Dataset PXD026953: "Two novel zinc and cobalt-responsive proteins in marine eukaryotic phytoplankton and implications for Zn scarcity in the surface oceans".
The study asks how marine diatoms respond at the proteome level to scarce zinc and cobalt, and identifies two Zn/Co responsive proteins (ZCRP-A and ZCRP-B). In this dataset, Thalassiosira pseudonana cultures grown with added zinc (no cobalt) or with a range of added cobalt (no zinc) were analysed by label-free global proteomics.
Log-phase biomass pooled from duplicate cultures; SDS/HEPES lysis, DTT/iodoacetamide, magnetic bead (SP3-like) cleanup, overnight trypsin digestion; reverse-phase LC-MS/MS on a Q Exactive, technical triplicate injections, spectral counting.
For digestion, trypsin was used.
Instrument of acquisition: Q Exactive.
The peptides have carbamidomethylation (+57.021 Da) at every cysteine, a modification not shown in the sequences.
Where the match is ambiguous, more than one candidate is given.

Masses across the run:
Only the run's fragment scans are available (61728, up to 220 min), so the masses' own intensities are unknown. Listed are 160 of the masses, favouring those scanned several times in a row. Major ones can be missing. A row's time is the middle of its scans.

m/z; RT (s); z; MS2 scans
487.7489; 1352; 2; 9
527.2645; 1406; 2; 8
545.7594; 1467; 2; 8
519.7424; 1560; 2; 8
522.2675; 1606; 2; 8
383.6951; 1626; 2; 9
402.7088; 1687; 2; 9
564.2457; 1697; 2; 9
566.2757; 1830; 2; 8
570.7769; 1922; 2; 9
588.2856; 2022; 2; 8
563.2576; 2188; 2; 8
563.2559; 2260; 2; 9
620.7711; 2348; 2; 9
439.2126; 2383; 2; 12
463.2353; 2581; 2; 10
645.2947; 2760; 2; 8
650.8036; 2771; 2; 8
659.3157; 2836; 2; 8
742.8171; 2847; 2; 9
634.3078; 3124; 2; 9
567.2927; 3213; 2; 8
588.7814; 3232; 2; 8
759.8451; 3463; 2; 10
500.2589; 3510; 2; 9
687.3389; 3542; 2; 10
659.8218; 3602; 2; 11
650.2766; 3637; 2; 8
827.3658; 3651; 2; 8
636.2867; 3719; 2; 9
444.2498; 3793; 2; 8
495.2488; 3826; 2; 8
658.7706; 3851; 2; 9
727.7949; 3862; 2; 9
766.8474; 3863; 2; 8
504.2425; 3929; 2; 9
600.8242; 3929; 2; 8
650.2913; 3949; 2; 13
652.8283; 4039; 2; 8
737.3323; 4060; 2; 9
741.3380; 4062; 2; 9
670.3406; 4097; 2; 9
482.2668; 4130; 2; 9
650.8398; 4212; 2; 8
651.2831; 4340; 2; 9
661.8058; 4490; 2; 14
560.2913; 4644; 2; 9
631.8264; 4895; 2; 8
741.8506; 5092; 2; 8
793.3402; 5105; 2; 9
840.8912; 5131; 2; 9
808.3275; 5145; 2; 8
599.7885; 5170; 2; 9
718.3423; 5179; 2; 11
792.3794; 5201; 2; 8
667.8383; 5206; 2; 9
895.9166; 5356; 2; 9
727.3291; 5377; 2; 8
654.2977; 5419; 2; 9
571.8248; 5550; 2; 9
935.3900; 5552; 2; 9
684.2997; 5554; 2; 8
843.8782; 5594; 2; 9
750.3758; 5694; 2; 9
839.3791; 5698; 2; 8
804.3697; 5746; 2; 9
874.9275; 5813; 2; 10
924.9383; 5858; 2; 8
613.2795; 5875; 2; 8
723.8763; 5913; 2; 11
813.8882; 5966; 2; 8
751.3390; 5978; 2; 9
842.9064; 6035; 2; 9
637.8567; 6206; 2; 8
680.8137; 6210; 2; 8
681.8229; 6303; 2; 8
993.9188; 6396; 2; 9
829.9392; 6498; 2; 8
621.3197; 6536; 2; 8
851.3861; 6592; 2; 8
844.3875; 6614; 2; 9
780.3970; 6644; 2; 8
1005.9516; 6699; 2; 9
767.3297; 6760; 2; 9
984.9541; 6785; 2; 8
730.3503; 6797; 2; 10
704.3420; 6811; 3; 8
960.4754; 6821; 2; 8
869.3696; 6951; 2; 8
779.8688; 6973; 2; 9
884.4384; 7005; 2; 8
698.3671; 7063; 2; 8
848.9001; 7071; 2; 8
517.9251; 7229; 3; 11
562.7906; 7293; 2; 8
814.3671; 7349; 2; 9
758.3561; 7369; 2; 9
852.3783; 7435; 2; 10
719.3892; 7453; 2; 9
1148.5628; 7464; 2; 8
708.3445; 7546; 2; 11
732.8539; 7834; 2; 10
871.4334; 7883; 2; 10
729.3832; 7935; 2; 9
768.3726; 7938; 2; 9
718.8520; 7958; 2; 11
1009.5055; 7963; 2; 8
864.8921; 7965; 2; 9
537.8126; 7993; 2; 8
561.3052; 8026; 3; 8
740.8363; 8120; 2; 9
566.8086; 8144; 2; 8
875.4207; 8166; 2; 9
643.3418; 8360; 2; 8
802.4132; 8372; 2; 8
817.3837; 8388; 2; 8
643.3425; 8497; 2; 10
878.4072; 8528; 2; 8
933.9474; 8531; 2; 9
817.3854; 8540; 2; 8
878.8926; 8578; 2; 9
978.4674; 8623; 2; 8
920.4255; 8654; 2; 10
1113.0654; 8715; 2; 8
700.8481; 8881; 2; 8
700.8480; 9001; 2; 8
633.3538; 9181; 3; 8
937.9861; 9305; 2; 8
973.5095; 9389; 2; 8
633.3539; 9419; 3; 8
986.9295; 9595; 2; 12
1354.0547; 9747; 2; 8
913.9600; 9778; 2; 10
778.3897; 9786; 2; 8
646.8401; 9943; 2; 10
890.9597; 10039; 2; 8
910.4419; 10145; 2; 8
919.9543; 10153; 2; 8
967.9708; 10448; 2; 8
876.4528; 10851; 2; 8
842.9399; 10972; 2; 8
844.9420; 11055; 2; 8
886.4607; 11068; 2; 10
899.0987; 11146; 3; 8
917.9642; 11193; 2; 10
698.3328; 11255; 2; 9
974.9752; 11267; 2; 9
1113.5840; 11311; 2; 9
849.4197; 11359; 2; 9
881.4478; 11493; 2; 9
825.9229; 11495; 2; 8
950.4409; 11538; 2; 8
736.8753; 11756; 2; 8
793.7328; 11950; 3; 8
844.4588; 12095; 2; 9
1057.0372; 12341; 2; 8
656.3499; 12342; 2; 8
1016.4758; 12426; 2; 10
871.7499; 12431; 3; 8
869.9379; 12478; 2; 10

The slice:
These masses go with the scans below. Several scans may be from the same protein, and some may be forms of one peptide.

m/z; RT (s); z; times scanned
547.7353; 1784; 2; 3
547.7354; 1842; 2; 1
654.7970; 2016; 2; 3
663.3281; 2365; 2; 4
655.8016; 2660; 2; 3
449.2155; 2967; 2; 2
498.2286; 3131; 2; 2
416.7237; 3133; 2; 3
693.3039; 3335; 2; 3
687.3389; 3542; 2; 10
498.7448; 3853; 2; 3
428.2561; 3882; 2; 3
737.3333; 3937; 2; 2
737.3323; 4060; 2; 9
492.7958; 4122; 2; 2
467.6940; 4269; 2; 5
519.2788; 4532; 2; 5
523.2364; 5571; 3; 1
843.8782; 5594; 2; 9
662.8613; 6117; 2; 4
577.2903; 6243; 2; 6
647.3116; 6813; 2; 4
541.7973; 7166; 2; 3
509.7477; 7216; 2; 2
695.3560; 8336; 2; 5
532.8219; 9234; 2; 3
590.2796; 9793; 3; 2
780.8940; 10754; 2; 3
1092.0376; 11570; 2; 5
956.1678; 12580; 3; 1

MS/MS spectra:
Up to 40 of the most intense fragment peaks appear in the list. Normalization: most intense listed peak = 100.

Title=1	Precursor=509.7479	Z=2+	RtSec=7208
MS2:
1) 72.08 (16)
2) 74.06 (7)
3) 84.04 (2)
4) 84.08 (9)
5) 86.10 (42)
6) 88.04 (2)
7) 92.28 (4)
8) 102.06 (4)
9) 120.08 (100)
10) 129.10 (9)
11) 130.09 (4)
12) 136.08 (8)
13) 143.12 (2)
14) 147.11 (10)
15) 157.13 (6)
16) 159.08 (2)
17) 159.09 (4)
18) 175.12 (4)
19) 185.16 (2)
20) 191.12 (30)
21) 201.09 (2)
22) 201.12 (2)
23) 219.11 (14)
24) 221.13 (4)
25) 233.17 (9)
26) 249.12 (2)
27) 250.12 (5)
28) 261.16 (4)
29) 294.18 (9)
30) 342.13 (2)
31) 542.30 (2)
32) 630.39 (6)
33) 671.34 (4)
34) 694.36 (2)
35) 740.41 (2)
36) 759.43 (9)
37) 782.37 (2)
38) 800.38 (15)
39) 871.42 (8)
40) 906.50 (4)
Best match: FAEETFFK
Assignment confidence: 0.99
Annotation:
- y1, 147.11
- y2, 294.18
- y4, 542.30
- y5, 671.34
- y6, 800.38
- y7, 871.42
- b2, 219.11
- y1-H2O, 129.10
- y1-NH3, 130.09
- y6-H2O, 782.37
- a2, 191.12
- int(AE), 201.09
- int(TF-CO), 221.13
- int(TF), 249.12
- imm T, 74.06
- imm E-H2O, 84.04
- imm K-NH3, 84.08
- imm E, 102.06
- imm F, 120.08

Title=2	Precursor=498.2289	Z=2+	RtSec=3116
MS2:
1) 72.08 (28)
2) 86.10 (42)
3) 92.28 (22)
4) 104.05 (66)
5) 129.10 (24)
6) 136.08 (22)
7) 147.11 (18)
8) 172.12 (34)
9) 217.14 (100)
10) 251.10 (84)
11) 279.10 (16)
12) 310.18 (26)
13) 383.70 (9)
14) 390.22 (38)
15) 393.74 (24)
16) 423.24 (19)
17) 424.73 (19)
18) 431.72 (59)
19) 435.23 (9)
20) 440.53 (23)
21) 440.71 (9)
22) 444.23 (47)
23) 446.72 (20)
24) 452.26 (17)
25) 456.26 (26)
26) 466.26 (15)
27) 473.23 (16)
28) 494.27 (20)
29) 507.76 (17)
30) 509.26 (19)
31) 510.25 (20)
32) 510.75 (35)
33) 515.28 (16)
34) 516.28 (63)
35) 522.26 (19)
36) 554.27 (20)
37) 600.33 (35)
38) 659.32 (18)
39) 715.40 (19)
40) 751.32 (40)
Best match: MIDNPDYK
Assignment confidence: 0.99
Annotation:
- y1, 147.11
- y2, 310.18
- y4, 522.26
- y6, 751.32
- y1-H2O, 129.10
- a2, 217.14
- imm L/I, 86.10
- imm M, 104.05
- imm Y, 136.08

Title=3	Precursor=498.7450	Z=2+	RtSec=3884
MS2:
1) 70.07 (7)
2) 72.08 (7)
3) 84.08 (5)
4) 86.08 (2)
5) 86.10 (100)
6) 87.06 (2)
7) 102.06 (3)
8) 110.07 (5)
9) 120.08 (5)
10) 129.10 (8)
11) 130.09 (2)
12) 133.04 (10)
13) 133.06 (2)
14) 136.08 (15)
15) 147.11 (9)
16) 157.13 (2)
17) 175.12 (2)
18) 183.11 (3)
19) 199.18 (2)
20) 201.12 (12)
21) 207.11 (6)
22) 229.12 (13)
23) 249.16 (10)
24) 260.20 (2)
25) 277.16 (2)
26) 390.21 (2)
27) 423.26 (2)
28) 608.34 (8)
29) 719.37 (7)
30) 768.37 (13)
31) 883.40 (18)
Best match: IDCGGAYLK
Assignment confidence: 0.90
Runners-up: IDCGGAYIK 0.05
Annotation for the first candidate:
- y1, 147.11
- y2, 260.20
- y3, 423.26
- y6, 608.34
- y7, 768.37
- y8, 883.40
- b2, 229.12
- y1-H2O, 129.10
- y1-NH3, 130.09
- a2, 201.12
- int(YL-CO), 249.16
- int(YL), 277.16
- imm K-NH3, 84.08
- imm L/I, 86.10
- imm C(cam), 133.04
- imm Y, 136.08

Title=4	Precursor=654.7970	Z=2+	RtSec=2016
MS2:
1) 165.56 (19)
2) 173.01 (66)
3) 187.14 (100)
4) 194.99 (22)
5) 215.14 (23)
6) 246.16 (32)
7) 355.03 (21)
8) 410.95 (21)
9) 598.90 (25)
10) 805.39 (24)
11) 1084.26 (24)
Best match: TICEATQSGDAR
Assignment confidence: 0.90
Annotation:
- y2, 246.16
- y8, 805.39
- b2, 215.14
- a2, 187.14

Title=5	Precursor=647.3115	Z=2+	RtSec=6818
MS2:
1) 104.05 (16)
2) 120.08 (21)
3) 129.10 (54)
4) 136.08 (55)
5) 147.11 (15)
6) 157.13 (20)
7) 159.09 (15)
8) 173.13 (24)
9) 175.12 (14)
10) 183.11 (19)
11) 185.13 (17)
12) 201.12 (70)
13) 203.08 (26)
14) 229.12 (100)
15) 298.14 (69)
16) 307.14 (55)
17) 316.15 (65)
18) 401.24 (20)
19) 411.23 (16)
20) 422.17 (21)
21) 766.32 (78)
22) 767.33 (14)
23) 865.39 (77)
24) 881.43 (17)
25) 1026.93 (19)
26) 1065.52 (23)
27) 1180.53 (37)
Best match: IDSIVCLADCK
Assignment confidence: 0.99
Annotation:
- y1, 147.11
- y2, 307.14
- y3, 422.17
- y6, 766.32
- y7, 865.39
- y9, 1065.52
- y10, 1180.53
- b2, 229.12
- b3, 316.15
- y1-H2O, 129.10
- b3-H2O, 298.14
- a2, 201.12
- int(LA-CO), 157.13
- int(LA), 185.13

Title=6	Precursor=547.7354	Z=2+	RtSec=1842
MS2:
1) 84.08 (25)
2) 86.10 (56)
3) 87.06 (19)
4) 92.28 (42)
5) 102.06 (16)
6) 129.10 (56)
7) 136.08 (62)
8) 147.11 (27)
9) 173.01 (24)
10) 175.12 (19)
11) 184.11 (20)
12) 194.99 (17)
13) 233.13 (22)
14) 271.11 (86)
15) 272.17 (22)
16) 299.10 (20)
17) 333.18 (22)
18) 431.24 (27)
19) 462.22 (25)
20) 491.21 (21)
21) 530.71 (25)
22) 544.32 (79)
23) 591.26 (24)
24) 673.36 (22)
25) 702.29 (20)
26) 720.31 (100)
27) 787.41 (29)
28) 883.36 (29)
Best match: NPYEEEGEK
Assignment confidence: 0.99
Annotation:
- y1, 147.11
- y3, 333.18
- y4, 462.22
- y5, 591.26
- y6, 720.31
- y7, 883.36
- y1-H2O, 129.10
- y6-H2O, 702.29
- a1, 87.06
- a2, 184.11
- imm K-NH3, 84.08
- imm E, 102.06
- imm Y, 136.08

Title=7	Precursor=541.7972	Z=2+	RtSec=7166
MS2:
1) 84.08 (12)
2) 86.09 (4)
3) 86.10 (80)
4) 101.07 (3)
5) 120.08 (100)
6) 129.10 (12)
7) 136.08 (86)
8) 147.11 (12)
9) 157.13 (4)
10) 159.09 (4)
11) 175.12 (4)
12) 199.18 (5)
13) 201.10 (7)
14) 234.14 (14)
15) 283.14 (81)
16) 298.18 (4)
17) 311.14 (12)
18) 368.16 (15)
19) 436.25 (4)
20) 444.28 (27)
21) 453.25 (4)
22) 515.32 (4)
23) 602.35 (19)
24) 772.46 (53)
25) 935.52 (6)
Best match: FYGLSAPLSK
Assignment confidence: 0.99
Annotation:
- y1, 147.11
- y2, 234.14
- y4, 444.28
- y5, 515.32
- y6, 602.35
- y8, 772.46
- y9, 935.52
- b2, 311.14
- b3, 368.16
- y1-H2O, 129.10
- a2, 283.14
- int(PLS), 298.18
- imm K-NH3, 84.08
- imm L/I, 86.10
- imm F, 120.08
- imm Y, 136.08

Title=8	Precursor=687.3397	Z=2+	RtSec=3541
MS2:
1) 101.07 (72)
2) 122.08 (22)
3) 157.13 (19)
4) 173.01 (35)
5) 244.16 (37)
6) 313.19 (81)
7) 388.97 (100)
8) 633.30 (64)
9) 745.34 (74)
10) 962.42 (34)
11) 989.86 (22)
Best match: LAQVVDDPQCTK
Assignment confidence: 0.90
Annotation:
- y5, 633.30
- y8, 962.42
- b3, 313.19
- a2, 157.13
- imm Q, 101.07

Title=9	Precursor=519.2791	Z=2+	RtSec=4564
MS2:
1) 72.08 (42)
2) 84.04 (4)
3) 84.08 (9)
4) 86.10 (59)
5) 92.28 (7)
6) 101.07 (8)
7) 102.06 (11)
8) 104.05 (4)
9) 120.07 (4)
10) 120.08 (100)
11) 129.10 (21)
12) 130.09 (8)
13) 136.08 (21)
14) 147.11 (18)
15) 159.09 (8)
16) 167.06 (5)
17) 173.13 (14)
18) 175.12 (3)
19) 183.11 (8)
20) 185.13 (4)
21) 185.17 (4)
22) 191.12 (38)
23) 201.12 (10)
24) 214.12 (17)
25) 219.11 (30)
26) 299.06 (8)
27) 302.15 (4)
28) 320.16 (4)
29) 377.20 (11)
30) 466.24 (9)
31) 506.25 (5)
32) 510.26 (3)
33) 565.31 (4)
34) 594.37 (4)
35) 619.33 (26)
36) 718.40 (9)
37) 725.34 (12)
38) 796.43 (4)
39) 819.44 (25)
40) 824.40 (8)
Best match: FATVIETEK
Assignment confidence: 0.99
Annotation:
- y1, 147.11
- y3, 377.20
- y4, 506.25
- y5, 619.33
- y6, 718.40
- y7, 819.44
- b2, 219.11
- b3, 320.16
- y1-H2O, 129.10
- y1-NH3, 130.09
- b3-H2O, 302.15
- a2, 191.12
- int(TV-CO), 173.13
- int(TV-H2O), 183.11
- int(TV), 201.12
- imm V, 72.08
- imm E-H2O, 84.04
- imm K-NH3, 84.08
- imm L/I, 86.10
- imm E, 102.06
- imm F, 120.08

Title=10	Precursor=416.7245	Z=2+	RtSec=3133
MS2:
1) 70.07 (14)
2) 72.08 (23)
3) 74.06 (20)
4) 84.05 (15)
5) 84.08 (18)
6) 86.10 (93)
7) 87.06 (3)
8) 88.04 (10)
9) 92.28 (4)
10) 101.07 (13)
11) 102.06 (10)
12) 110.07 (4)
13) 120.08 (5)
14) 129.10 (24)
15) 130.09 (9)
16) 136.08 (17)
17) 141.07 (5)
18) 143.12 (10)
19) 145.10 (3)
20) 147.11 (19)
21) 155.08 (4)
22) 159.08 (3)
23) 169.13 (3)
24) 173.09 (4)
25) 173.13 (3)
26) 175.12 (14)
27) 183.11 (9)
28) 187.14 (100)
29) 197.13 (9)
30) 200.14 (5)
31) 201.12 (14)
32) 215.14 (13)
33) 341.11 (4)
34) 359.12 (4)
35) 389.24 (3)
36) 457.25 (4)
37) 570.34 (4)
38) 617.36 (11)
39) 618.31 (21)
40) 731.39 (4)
Best match: unidentified

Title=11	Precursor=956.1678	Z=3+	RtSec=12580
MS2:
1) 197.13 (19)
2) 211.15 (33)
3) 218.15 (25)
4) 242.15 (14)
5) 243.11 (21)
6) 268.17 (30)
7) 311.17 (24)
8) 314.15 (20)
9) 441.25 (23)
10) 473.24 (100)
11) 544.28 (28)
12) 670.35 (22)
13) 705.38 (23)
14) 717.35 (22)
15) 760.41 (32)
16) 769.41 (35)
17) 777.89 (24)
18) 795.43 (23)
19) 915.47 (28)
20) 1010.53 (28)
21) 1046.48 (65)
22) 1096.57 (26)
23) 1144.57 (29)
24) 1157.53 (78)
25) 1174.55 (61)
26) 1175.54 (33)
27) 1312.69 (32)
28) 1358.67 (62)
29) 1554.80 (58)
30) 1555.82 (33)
Best match: no peptide assigned

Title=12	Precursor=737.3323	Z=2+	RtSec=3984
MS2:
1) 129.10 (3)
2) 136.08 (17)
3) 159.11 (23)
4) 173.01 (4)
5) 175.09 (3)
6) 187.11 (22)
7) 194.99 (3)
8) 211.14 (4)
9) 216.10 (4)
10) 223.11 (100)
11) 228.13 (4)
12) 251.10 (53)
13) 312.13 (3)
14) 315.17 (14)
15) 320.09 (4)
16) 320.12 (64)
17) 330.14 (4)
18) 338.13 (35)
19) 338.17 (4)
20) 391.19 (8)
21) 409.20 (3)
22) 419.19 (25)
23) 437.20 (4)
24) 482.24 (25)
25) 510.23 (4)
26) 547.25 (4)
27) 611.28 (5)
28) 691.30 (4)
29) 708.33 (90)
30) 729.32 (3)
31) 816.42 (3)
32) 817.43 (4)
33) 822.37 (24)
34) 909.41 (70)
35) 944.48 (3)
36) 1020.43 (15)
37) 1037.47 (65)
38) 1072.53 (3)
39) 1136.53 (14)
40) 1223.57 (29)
Best match: SYSVQSNPEGSRY
Assignment confidence: 0.99
Annotation:
- y4, 482.24
- y5, 611.28
- y6, 708.33
- y7, 822.37
- y8, 909.41
- y9, 1037.47
- y10, 1136.53
- y11, 1223.57
- b2, 251.10
- b3, 338.13
- b4, 437.20
- y6-NH3, 691.30
- y9-NH3, 1020.43
- y9-H2O²⁺, 510.23
- b3-H2O, 320.12
- b4-H2O, 419.19
- b5-H2O, 547.25
- a2, 223.11
- int(SV-CO), 159.11
- int(SV), 187.11
- int(QS), 216.10
- int(VQ), 228.13
- int(QSN-H2O), 312.13
- int(SVQ), 315.17
- int(QSN), 330.14
- imm Y, 136.08

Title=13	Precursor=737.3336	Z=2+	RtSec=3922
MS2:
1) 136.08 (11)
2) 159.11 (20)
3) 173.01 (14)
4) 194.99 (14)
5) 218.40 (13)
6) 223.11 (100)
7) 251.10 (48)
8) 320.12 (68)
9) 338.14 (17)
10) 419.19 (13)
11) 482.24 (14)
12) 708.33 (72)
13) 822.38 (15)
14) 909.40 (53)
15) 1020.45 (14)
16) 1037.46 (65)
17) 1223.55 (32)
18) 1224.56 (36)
Same precursor as scan 12. Shared peaks include that scan's b2, b3, y4, y6, y7, y8, y9 and y11.
Best match: SYSVQSNPEGSRY
Assignment confidence: 0.99
Annotation:
- y4, 482.24
- y6, 708.33
- y7, 822.38
- y8, 909.40
- y9, 1037.46
- y11, 1223.55
- b2, 251.10
- b3, 338.14
- y9-NH3, 1020.45
- b3-H2O, 320.12
- b4-H2O, 419.19
- a2, 223.11
- imm Y, 136.08

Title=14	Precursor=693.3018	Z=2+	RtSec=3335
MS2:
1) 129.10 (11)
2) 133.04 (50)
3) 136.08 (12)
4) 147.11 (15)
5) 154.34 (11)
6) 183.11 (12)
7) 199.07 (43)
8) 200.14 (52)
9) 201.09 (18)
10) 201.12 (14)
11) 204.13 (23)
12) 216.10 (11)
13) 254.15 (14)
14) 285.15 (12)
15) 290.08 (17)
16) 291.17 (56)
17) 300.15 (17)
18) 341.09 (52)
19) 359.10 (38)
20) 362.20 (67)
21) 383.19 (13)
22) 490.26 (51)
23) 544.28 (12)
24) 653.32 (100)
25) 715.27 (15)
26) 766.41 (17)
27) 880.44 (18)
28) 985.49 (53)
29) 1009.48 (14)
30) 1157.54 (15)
Best match: ESCENLYQASGK
Assignment confidence: 0.99
Annotation:
- y1, 147.11
- y2, 204.13
- y3, 291.17
- y4, 362.20
- y5, 490.26
- y6, 653.32
- y7, 766.41
- y9, 1009.48
- y1-H2O, 129.10
- b2-H2O, 199.07
- b3-H2O, 359.10
- b6-H2O, 715.27
- int(ASG), 216.10
- int(CE), 290.08
- imm C(cam), 133.04
- imm Y, 136.08

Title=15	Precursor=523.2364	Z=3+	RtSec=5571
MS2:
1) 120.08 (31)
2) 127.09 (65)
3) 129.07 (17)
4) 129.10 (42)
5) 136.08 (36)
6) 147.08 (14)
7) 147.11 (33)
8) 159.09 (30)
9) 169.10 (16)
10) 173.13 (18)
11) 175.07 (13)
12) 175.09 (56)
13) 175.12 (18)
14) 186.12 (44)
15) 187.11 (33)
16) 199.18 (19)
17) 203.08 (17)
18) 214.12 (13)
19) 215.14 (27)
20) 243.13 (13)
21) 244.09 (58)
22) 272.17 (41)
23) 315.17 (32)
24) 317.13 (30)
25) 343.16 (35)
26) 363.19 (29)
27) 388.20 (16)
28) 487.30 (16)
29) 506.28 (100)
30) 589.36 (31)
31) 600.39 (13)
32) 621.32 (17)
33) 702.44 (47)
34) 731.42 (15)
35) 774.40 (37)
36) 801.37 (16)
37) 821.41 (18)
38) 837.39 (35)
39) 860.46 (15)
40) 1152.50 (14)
Best match: AMNVEWTDDPHPR
Assignment confidence: 0.99
Annotation:
- y1, 175.12
- y2, 272.17
- y4, 506.28
- y5, 621.32
- y7, 837.39
- y9, 1152.50
- b2, 203.08
- b3, 317.13
- a2, 175.09
- int(NVE), 343.16
- imm W, 159.09

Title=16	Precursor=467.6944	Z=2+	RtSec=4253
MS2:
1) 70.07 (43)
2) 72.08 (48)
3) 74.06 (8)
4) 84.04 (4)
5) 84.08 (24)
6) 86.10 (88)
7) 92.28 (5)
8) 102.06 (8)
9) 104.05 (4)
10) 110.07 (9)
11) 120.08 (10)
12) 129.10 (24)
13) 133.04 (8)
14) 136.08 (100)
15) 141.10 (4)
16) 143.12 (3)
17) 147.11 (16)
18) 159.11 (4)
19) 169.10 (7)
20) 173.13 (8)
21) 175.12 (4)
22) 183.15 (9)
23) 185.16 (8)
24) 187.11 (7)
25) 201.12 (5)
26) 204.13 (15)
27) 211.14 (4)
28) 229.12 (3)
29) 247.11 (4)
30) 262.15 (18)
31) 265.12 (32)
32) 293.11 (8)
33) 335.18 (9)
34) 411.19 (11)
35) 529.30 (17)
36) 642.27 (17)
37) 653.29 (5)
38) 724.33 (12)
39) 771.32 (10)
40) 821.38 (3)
Best match: YECFMGK
Assignment confidence: 0.99
Annotation:
- y1, 147.11
- y2, 204.13
- y3, 335.18
- y5, 642.27
- y6, 771.32
- b2, 293.11
- y1-H2O, 129.10
- y2-NH3, 187.11
- a2, 265.12
- imm E-H2O, 84.04
- imm K-NH3, 84.08
- imm E, 102.06
- imm M, 104.05
- imm F, 120.08
- imm C(cam), 133.04
- imm Y, 136.08

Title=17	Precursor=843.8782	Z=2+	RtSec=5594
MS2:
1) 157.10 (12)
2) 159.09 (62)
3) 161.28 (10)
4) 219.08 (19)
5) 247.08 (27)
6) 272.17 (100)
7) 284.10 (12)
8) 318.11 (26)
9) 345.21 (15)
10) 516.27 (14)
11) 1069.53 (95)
Best match: DMAWNPNENVGNPTK
Assignment confidence: 0.90
Annotation:
- y3, 345.21
- y5, 516.27
- y10, 1069.53
- b2, 247.08
- b3, 318.11
- a2, 219.08
- int(VG), 157.10
- imm W, 159.09

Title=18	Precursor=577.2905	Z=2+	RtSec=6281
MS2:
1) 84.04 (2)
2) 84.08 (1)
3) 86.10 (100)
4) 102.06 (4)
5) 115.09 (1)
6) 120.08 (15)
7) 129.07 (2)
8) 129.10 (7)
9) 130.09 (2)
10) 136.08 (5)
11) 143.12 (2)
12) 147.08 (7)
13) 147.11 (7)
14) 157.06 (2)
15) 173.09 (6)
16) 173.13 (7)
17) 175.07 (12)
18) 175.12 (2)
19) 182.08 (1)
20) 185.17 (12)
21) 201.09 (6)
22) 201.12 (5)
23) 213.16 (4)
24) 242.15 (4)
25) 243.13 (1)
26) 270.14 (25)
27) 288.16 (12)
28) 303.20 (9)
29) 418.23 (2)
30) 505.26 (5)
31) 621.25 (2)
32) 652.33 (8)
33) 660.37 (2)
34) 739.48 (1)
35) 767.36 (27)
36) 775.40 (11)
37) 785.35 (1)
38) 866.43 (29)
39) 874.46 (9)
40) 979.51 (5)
Best match: SSIVDFSDGVK
Assignment confidence: 0.99
Annotation:
- y1, 147.11
- y3, 303.20
- y4, 418.23
- y5, 505.26
- y6, 652.33
- y7, 767.36
- y8, 866.43
- y9, 979.51
- b2, 175.07
- b3, 288.16
- y1-H2O, 129.10
- y1-NH3, 130.09
- b2-H2O, 157.06
- b3-H2O, 270.14
- a2, 147.08
- int(SI-CO), 173.13
- int(IV-CO), 185.17
- int(SI), 201.12
- int(IV), 213.16
- imm K-NH3, 84.08
- imm L/I, 86.10
- imm F, 120.08

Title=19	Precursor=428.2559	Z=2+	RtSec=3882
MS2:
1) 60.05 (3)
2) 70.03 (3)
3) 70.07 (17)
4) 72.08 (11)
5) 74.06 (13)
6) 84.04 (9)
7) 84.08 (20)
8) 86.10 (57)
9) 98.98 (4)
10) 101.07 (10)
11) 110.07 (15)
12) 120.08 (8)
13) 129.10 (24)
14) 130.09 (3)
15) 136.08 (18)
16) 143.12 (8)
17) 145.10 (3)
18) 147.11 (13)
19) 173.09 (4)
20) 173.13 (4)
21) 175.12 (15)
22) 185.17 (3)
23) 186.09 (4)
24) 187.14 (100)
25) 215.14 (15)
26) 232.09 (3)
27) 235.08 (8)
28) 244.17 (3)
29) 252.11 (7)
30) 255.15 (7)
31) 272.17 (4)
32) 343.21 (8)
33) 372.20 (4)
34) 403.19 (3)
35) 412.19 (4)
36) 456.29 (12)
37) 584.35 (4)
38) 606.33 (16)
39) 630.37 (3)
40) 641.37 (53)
Best match: TLGQLAPR
Assignment confidence: 0.99
Annotation:
- y1, 175.12
- y2, 272.17
- y3, 343.21
- y4, 456.29
- y6, 641.37
- b2, 215.14
- y2-NH3, 255.15
- a1, 74.06
- a2, 187.14
- a3, 244.17
- int(GQ), 186.09
- imm P, 70.07
- imm Q-NH3, 84.04
- imm L/I, 86.10
- imm Q, 101.07

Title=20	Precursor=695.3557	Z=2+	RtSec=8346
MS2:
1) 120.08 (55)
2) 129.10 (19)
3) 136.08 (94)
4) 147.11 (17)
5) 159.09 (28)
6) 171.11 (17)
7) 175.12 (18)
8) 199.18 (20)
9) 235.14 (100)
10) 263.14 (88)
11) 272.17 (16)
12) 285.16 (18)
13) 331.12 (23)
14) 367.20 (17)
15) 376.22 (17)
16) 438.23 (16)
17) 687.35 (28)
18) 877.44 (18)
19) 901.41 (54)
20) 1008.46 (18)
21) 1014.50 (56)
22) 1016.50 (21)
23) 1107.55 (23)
Best match: none found

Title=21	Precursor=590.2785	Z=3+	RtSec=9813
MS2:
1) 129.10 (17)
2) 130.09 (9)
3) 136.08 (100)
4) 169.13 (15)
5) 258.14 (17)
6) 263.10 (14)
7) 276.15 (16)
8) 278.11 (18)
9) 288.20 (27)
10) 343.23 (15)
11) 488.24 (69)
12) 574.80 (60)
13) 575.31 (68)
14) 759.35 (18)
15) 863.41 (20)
Best match: SGKLEDEFDFLPDEK
Assignment confidence: 0.90
Annotation:
- y2, 276.15
- y4, 488.24
- y7, 863.41
- b5²⁺, 258.14
- b7, 759.35
- y1-H2O, 129.10
- y1-NH3, 130.09

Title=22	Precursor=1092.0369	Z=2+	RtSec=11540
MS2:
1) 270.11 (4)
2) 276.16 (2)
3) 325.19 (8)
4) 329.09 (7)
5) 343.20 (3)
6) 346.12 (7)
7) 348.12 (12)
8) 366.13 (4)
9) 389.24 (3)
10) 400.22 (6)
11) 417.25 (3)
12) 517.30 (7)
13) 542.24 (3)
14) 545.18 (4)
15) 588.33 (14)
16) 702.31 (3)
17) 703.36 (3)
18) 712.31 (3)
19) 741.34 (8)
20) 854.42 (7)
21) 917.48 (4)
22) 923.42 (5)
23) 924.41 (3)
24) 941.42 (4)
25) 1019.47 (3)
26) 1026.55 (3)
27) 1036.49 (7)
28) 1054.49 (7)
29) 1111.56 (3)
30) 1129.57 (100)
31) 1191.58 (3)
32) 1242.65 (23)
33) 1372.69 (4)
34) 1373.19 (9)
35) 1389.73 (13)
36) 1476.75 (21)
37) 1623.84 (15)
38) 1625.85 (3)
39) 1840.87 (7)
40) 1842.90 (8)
Best match: LTQGCFSFLPDLTDAQIEK
Assignment confidence: 0.99
Annotation:
- y2, 276.16
- y3, 389.24
- y4, 517.30
- y5, 588.33
- y6, 703.36
- y8, 917.48
- y10, 1129.57
- y11, 1242.65
- y12, 1389.73
- y13, 1476.75
- y14, 1623.84
- y16, 1840.87
- b3, 343.20
- b4, 400.22
- b8, 941.42
- b9, 1054.49
- y10-H2O, 1111.56
- y12-NH3, 1372.69
- b3-H2O, 325.19
- b5-H2O, 542.24
- b8-H2O, 923.42
- b9-H2O, 1036.49
- int(QGC), 346.12

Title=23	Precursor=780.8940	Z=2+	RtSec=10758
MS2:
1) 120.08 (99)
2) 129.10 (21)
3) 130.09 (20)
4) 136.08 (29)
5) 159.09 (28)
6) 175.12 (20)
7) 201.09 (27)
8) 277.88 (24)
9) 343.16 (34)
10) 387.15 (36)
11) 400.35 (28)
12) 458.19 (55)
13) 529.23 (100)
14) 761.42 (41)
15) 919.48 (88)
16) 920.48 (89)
Best match: [Acetyl]-SAADAAISATSALVDR
Assignment confidence: 0.90
Annotation:
- y1, 175.12
- y7, 761.42
- y9, 919.48
- b2, 201.09
- b4, 387.15
- b5, 458.19
- b6, 529.23
- y9 13C, 920.48

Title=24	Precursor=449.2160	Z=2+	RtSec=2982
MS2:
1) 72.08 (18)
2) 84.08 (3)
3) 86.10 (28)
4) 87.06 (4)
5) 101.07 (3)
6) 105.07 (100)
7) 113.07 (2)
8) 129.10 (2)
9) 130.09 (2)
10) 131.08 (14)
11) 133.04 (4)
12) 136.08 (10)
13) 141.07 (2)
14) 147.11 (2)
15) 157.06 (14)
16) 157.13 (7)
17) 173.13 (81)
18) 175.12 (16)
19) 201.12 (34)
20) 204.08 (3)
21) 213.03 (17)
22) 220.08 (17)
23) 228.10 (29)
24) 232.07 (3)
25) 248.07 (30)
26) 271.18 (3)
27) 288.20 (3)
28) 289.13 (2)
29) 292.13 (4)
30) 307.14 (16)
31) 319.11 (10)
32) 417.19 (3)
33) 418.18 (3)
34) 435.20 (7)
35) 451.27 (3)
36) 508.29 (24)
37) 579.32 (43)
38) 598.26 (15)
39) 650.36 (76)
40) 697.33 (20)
Best match: SCAAGYIR
Assignment confidence: 0.99
Annotation:
- y1, 175.12
- y2, 288.20
- y3, 451.27
- y4, 508.29
- y5, 579.32
- y6, 650.36
- b2, 248.07
- b3, 319.11
- y2-NH3, 271.18
- a2, 220.08
- int(AGY), 292.13
- imm L/I, 86.10
- imm C(cam), 133.04
- imm Y, 136.08

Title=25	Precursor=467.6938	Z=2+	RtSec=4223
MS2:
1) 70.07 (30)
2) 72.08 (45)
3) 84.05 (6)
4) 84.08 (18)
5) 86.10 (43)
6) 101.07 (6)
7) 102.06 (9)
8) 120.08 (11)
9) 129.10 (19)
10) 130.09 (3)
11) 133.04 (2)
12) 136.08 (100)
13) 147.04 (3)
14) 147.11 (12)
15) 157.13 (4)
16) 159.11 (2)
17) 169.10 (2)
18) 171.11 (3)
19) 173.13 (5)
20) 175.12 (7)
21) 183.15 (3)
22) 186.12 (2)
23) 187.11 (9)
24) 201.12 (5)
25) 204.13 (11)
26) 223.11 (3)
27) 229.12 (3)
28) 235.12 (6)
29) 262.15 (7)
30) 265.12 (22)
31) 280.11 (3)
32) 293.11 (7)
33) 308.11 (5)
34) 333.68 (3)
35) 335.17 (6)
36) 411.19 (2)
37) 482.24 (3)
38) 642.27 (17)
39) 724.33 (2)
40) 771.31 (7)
The same precursor as scan 16. Recurring here: that scan's b2, y1, y2, y3, y5 and y6.
Best match: YECFMGK
Assignment confidence: 0.99
Annotation:
- y1, 147.11
- y2, 204.13
- y3, 335.17
- y4, 482.24
- y5, 642.27
- y6, 771.31
- b2, 293.11
- y1-H2O, 129.10
- y1-NH3, 130.09
- y2-H2O, 186.12
- y2-NH3, 187.11
- a2, 265.12
- int(CF-CO), 280.11
- int(CF), 308.11
- imm E-H2O, 84.05
- imm K-NH3, 84.08
- imm E, 102.06
- imm F, 120.08
- imm C(cam), 133.04
- imm Y, 136.08

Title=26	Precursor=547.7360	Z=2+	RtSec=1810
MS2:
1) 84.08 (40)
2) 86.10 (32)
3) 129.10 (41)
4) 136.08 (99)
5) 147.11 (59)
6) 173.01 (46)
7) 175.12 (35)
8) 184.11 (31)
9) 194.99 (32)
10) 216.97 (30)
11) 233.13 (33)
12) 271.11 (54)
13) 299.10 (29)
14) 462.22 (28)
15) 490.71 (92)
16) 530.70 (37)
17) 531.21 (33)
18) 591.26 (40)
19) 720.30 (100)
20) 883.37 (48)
Same precursor as scan 6. Recurring here: that scan's y1, y4, y5, y6 and y7.
Best match: NPYEEEGEK
Assignment confidence: 0.99
Annotation:
- y1, 147.11
- y4, 462.22
- y5, 591.26
- y6, 720.30
- y7, 883.37
- y8²⁺, 490.71
- y1-H2O, 129.10
- a2, 184.11
- imm K-NH3, 84.08
- imm Y, 136.08

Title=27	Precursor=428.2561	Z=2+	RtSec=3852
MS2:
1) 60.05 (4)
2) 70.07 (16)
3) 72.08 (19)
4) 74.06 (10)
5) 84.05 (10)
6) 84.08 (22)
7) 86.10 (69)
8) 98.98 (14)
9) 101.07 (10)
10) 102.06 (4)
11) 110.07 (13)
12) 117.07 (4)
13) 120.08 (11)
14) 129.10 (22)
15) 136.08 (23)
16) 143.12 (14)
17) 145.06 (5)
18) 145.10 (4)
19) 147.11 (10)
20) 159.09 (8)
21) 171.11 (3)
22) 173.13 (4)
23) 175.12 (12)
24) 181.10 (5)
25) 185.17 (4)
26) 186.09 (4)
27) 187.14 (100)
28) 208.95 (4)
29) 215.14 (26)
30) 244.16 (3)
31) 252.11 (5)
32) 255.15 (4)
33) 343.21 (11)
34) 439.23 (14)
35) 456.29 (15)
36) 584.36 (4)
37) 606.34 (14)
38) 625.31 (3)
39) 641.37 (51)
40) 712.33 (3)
Same precursor as scan 19. Shared peaks include that scan's b2, y1, y3, y4 and y6.
Best match: TLGQLAPR
Assignment confidence: 0.99
Annotation:
- y1, 175.12
- y3, 343.21
- y4, 456.29
- y5, 584.36
- y6, 641.37
- b2, 215.14
- y2-NH3, 255.15
- a1, 74.06
- a2, 187.14
- a3, 244.16
- int(LG-CO), 143.12
- int(LG), 171.11
- int(GQ), 186.09
- imm P, 70.07
- imm Q-NH3, 84.05
- imm L/I, 86.10
- imm Q, 101.07

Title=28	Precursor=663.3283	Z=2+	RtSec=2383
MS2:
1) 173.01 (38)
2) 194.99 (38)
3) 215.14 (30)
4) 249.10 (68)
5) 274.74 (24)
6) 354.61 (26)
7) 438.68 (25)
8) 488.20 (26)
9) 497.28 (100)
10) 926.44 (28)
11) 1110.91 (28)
Best match: LTGQGAEGDPGAPR
Assignment confidence: 0.60
Runners-up: none of these 0.40
Annotation:
- y5, 497.28
- b2, 215.14
- b10, 926.44

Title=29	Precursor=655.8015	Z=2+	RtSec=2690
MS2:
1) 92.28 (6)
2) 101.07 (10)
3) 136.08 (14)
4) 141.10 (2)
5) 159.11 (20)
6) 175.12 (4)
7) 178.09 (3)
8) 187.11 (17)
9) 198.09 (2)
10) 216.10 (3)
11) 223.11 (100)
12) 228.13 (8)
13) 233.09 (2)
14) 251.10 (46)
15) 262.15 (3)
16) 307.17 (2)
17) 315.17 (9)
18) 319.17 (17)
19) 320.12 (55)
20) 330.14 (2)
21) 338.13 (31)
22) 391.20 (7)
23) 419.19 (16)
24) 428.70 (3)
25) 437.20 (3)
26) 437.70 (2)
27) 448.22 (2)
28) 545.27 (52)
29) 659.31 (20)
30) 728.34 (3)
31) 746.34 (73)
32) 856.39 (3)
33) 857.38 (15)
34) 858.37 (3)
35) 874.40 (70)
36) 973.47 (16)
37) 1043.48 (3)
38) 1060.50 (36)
Compared with scan 12, this peptide measures about 163.06 Da lighter. The peaks in common include that scan's b2, b3 and b4. Shifted by that mass: that scan's y4 to 319.17 (y3 here), y5 to 448.22 (y4 here), y6 to 545.27 (y5 here), y7 to 659.31 (y6 here), y8 to 746.34 (y7 here).
Best match: SYSVQSNPEGSR
Assignment confidence: 0.99
Annotation:
- y1, 175.12
- y2, 262.15
- y3, 319.17
- y4, 448.22
- y5, 545.27
- y6, 659.31
- y7, 746.34
- y8, 874.40
- y8²⁺, 437.70
- y9, 973.47
- y10, 1060.50
- b2, 251.10
- b3, 338.13
- b4, 437.20
- y8-H2O, 856.39
- y8-H2O²⁺, 428.70
- y10-NH3, 1043.48
- b2-H2O, 233.09
- b3-H2O, 320.12
- b4-H2O, 419.19
- a2, 223.11
- int(SV-CO), 159.11
- int(SV), 187.11
- int(QS-H2O), 198.09
- int(QS), 216.10
- int(VQ), 228.13
- int(SVQ), 315.17
- int(QSN), 330.14
- imm Q, 101.07
- imm Y, 136.08

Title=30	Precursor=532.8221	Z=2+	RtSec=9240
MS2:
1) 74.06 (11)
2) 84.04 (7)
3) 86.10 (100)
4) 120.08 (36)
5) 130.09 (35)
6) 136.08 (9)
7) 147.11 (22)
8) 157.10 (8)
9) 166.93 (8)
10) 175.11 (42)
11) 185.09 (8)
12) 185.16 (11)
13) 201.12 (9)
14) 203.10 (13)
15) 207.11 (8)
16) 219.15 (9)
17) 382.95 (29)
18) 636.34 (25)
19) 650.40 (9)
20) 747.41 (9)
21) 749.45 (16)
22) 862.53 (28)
Best match: TTLVNYILK
Assignment confidence: 0.85
Runners-up: none of these 0.15
Annotation:
- y1, 147.11
- y5, 650.40
- y6, 749.45
- y7, 862.53
- b2, 203.10
- y1-NH3, 130.09
- b2-H2O, 185.09
- a1, 74.06
- a2, 175.11
- imm L/I, 86.10
- imm Y, 136.08

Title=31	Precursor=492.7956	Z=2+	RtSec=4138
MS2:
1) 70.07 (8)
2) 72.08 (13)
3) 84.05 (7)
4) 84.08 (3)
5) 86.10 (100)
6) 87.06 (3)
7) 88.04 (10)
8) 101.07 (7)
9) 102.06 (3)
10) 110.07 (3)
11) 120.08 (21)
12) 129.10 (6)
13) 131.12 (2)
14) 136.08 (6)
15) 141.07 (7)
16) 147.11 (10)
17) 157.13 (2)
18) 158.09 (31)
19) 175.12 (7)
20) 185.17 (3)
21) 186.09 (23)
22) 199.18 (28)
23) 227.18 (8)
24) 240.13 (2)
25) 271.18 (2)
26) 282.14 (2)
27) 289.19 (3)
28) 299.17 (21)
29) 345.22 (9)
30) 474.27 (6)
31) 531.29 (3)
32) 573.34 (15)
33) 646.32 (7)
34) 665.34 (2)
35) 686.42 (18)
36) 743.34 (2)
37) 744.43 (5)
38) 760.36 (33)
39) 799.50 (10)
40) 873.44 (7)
Best match: NALLVANAAK
Assignment confidence: 0.99
Annotation:
- y1, 147.11
- y3, 289.19
- y5, 474.27
- y6, 573.34
- y7, 686.42
- y8, 799.50
- b2, 186.09
- b3, 299.17
- y1-H2O, 129.10
- b3-NH3, 282.14
- a1, 87.06
- a2, 158.09
- a3, 271.18
- int(LL-CO), 199.18
- int(LL), 227.18
- imm V, 72.08
- imm K-NH3, 84.08
- imm L/I, 86.10

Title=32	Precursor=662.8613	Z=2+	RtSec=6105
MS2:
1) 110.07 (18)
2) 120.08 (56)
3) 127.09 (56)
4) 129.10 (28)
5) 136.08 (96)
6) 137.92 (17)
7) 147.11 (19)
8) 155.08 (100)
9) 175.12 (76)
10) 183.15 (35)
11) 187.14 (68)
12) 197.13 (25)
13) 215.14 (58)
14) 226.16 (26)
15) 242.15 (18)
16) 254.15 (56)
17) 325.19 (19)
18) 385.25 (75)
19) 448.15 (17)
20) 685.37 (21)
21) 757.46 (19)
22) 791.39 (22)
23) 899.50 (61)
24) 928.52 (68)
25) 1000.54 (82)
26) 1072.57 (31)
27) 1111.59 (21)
Best match: GPVATTINADPLR
Assignment confidence: 0.99
Annotation:
- y1, 175.12
- y3, 385.25
- y8, 899.50
- y9, 1000.54
- b2, 155.08
- b3, 254.15
- b4, 325.19
- a2, 127.09
- a3, 226.16
- int(TI-CO), 187.14
- int(PV), 197.13
- int(TI), 215.14

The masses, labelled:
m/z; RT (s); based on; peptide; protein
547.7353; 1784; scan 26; NPYEEEGEK; Uncharacterized protein (B8CBQ9)
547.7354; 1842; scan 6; NPYEEEGEK; Uncharacterized protein (B8CBQ9)
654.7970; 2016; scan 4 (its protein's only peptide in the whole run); TICEATQSGDAR; Importin beta-1 subunit-like protein (B8C0H0) (rests on one peptide)
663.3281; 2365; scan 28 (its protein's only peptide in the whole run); LTGQGAEGDPGAPR (uncertain); DnaJ chaperone (B8BR60), if the peptide is right (rests on one peptide)
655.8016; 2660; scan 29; SYSVQSNPEGSR; rbcS
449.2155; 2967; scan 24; SCAAGYIR; rbcS
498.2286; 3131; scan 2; MIDNPDYK; Calreticulin-like protein (B8C4G1)
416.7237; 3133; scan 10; no label; -
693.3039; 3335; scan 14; ESCENLYQASGK; Uncharacterized protein (B8CBQ9)
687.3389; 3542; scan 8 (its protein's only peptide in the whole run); LAQVVDDPQCTK; protochlorophyllide reductase (B8C1W6) (rests on one peptide)
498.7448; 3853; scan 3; IDCGGAYLK; Calreticulin-like protein (B8C4G1)
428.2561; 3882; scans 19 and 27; TLGQLAPR; CobW C-terminal domain-containing protein (B8BVJ4)
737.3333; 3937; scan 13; SYSVQSNPEGSRY; rbcS
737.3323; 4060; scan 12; SYSVQSNPEGSRY; rbcS
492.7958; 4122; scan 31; NALLVANAAK; Band 7 domain-containing protein (B8BTC7)
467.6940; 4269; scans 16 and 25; YECFMGK; Uncharacterized protein (B8CBQ9)
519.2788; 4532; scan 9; FATVIETEK; CobW C-terminal domain-containing protein (B8BVJ4)
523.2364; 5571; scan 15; AMNVEWTDDPHPR; rbcS
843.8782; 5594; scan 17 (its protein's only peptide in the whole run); DMAWNPNENVGNPTK; Uncharacterized protein (B8BU02) (rests on one peptide)
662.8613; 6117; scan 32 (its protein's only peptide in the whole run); GPVATTINADPLR; Peptidase C1A papain C-terminal domain-containing protein (B8LDQ9) (rests on one peptide)
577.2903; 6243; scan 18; SSIVDFSDGVK; Band 7 domain-containing protein (B8BTC7)
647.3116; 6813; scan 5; IDSIVCLADCK; CobW C-terminal domain-containing protein (B8BVJ4)
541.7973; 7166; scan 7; FYGLSAPLSK; Calreticulin-like protein (B8C4G1)
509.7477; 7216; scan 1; FAEETFFK; Calreticulin-like protein (B8C4G1)
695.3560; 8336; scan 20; no label; -
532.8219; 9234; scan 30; TTLVNYILK; CobW C-terminal domain-containing protein (B8BVJ4)
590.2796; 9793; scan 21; SGKLEDEFDFLPDEK; Calreticulin-like protein (B8C4G1)
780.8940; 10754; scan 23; [Acetyl]-SAADAAISATSALVDR; Uncharacterized protein (B8C0R6)
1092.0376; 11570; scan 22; LTQGCFSFLPDLTDAQIEK; rbcS
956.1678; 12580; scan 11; no label; -

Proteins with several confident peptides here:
- Scans 1, 2, 3, 7 and 21: 5 peptides of Calreticulin-like protein (THAPSDRAFT_34810, B8C4G1, Thalassiosira pseudonana). These scans cover residues 73-82, 104-112, 198-212, 285-292 and 350-357 of its 376 residues.
- Scans 5, 9, 19, 27 and 30: 4 peptides of CobW C-terminal domain-containing protein (THAPSDRAFT_39666, B8BVJ4, Thalassiosira pseudonana). These scans cover residues 23-31, 84-91, 127-137 and 191-199 of its 343 residues.
- Scans 6, 14, 16, 25 and 26: 3 peptides of Uncharacterized protein (THAPSDRAFT_24711, B8CBQ9, Thalassiosira pseudonana). These scans cover residues 163-169, 178-186 and 305-316 of its 390 residues.
- Scans 12, 13, 15, 22, 24 and 29: 5 peptides of Multifunctional fusion protein (rbcS, A0A8F0WFD7, Thalassiosira pseudonana). These scans cover residues 4-22, 33-45, 75-82 and 128-140 of its 140 residues.
- Scans 18 and 31: 2 peptides of Band 7 domain-containing protein (THAPSDRAFT_268160, B8BTC7, Thalassiosira pseudonana). These scans cover residues 214-224 and 272-281 of its 283 residues.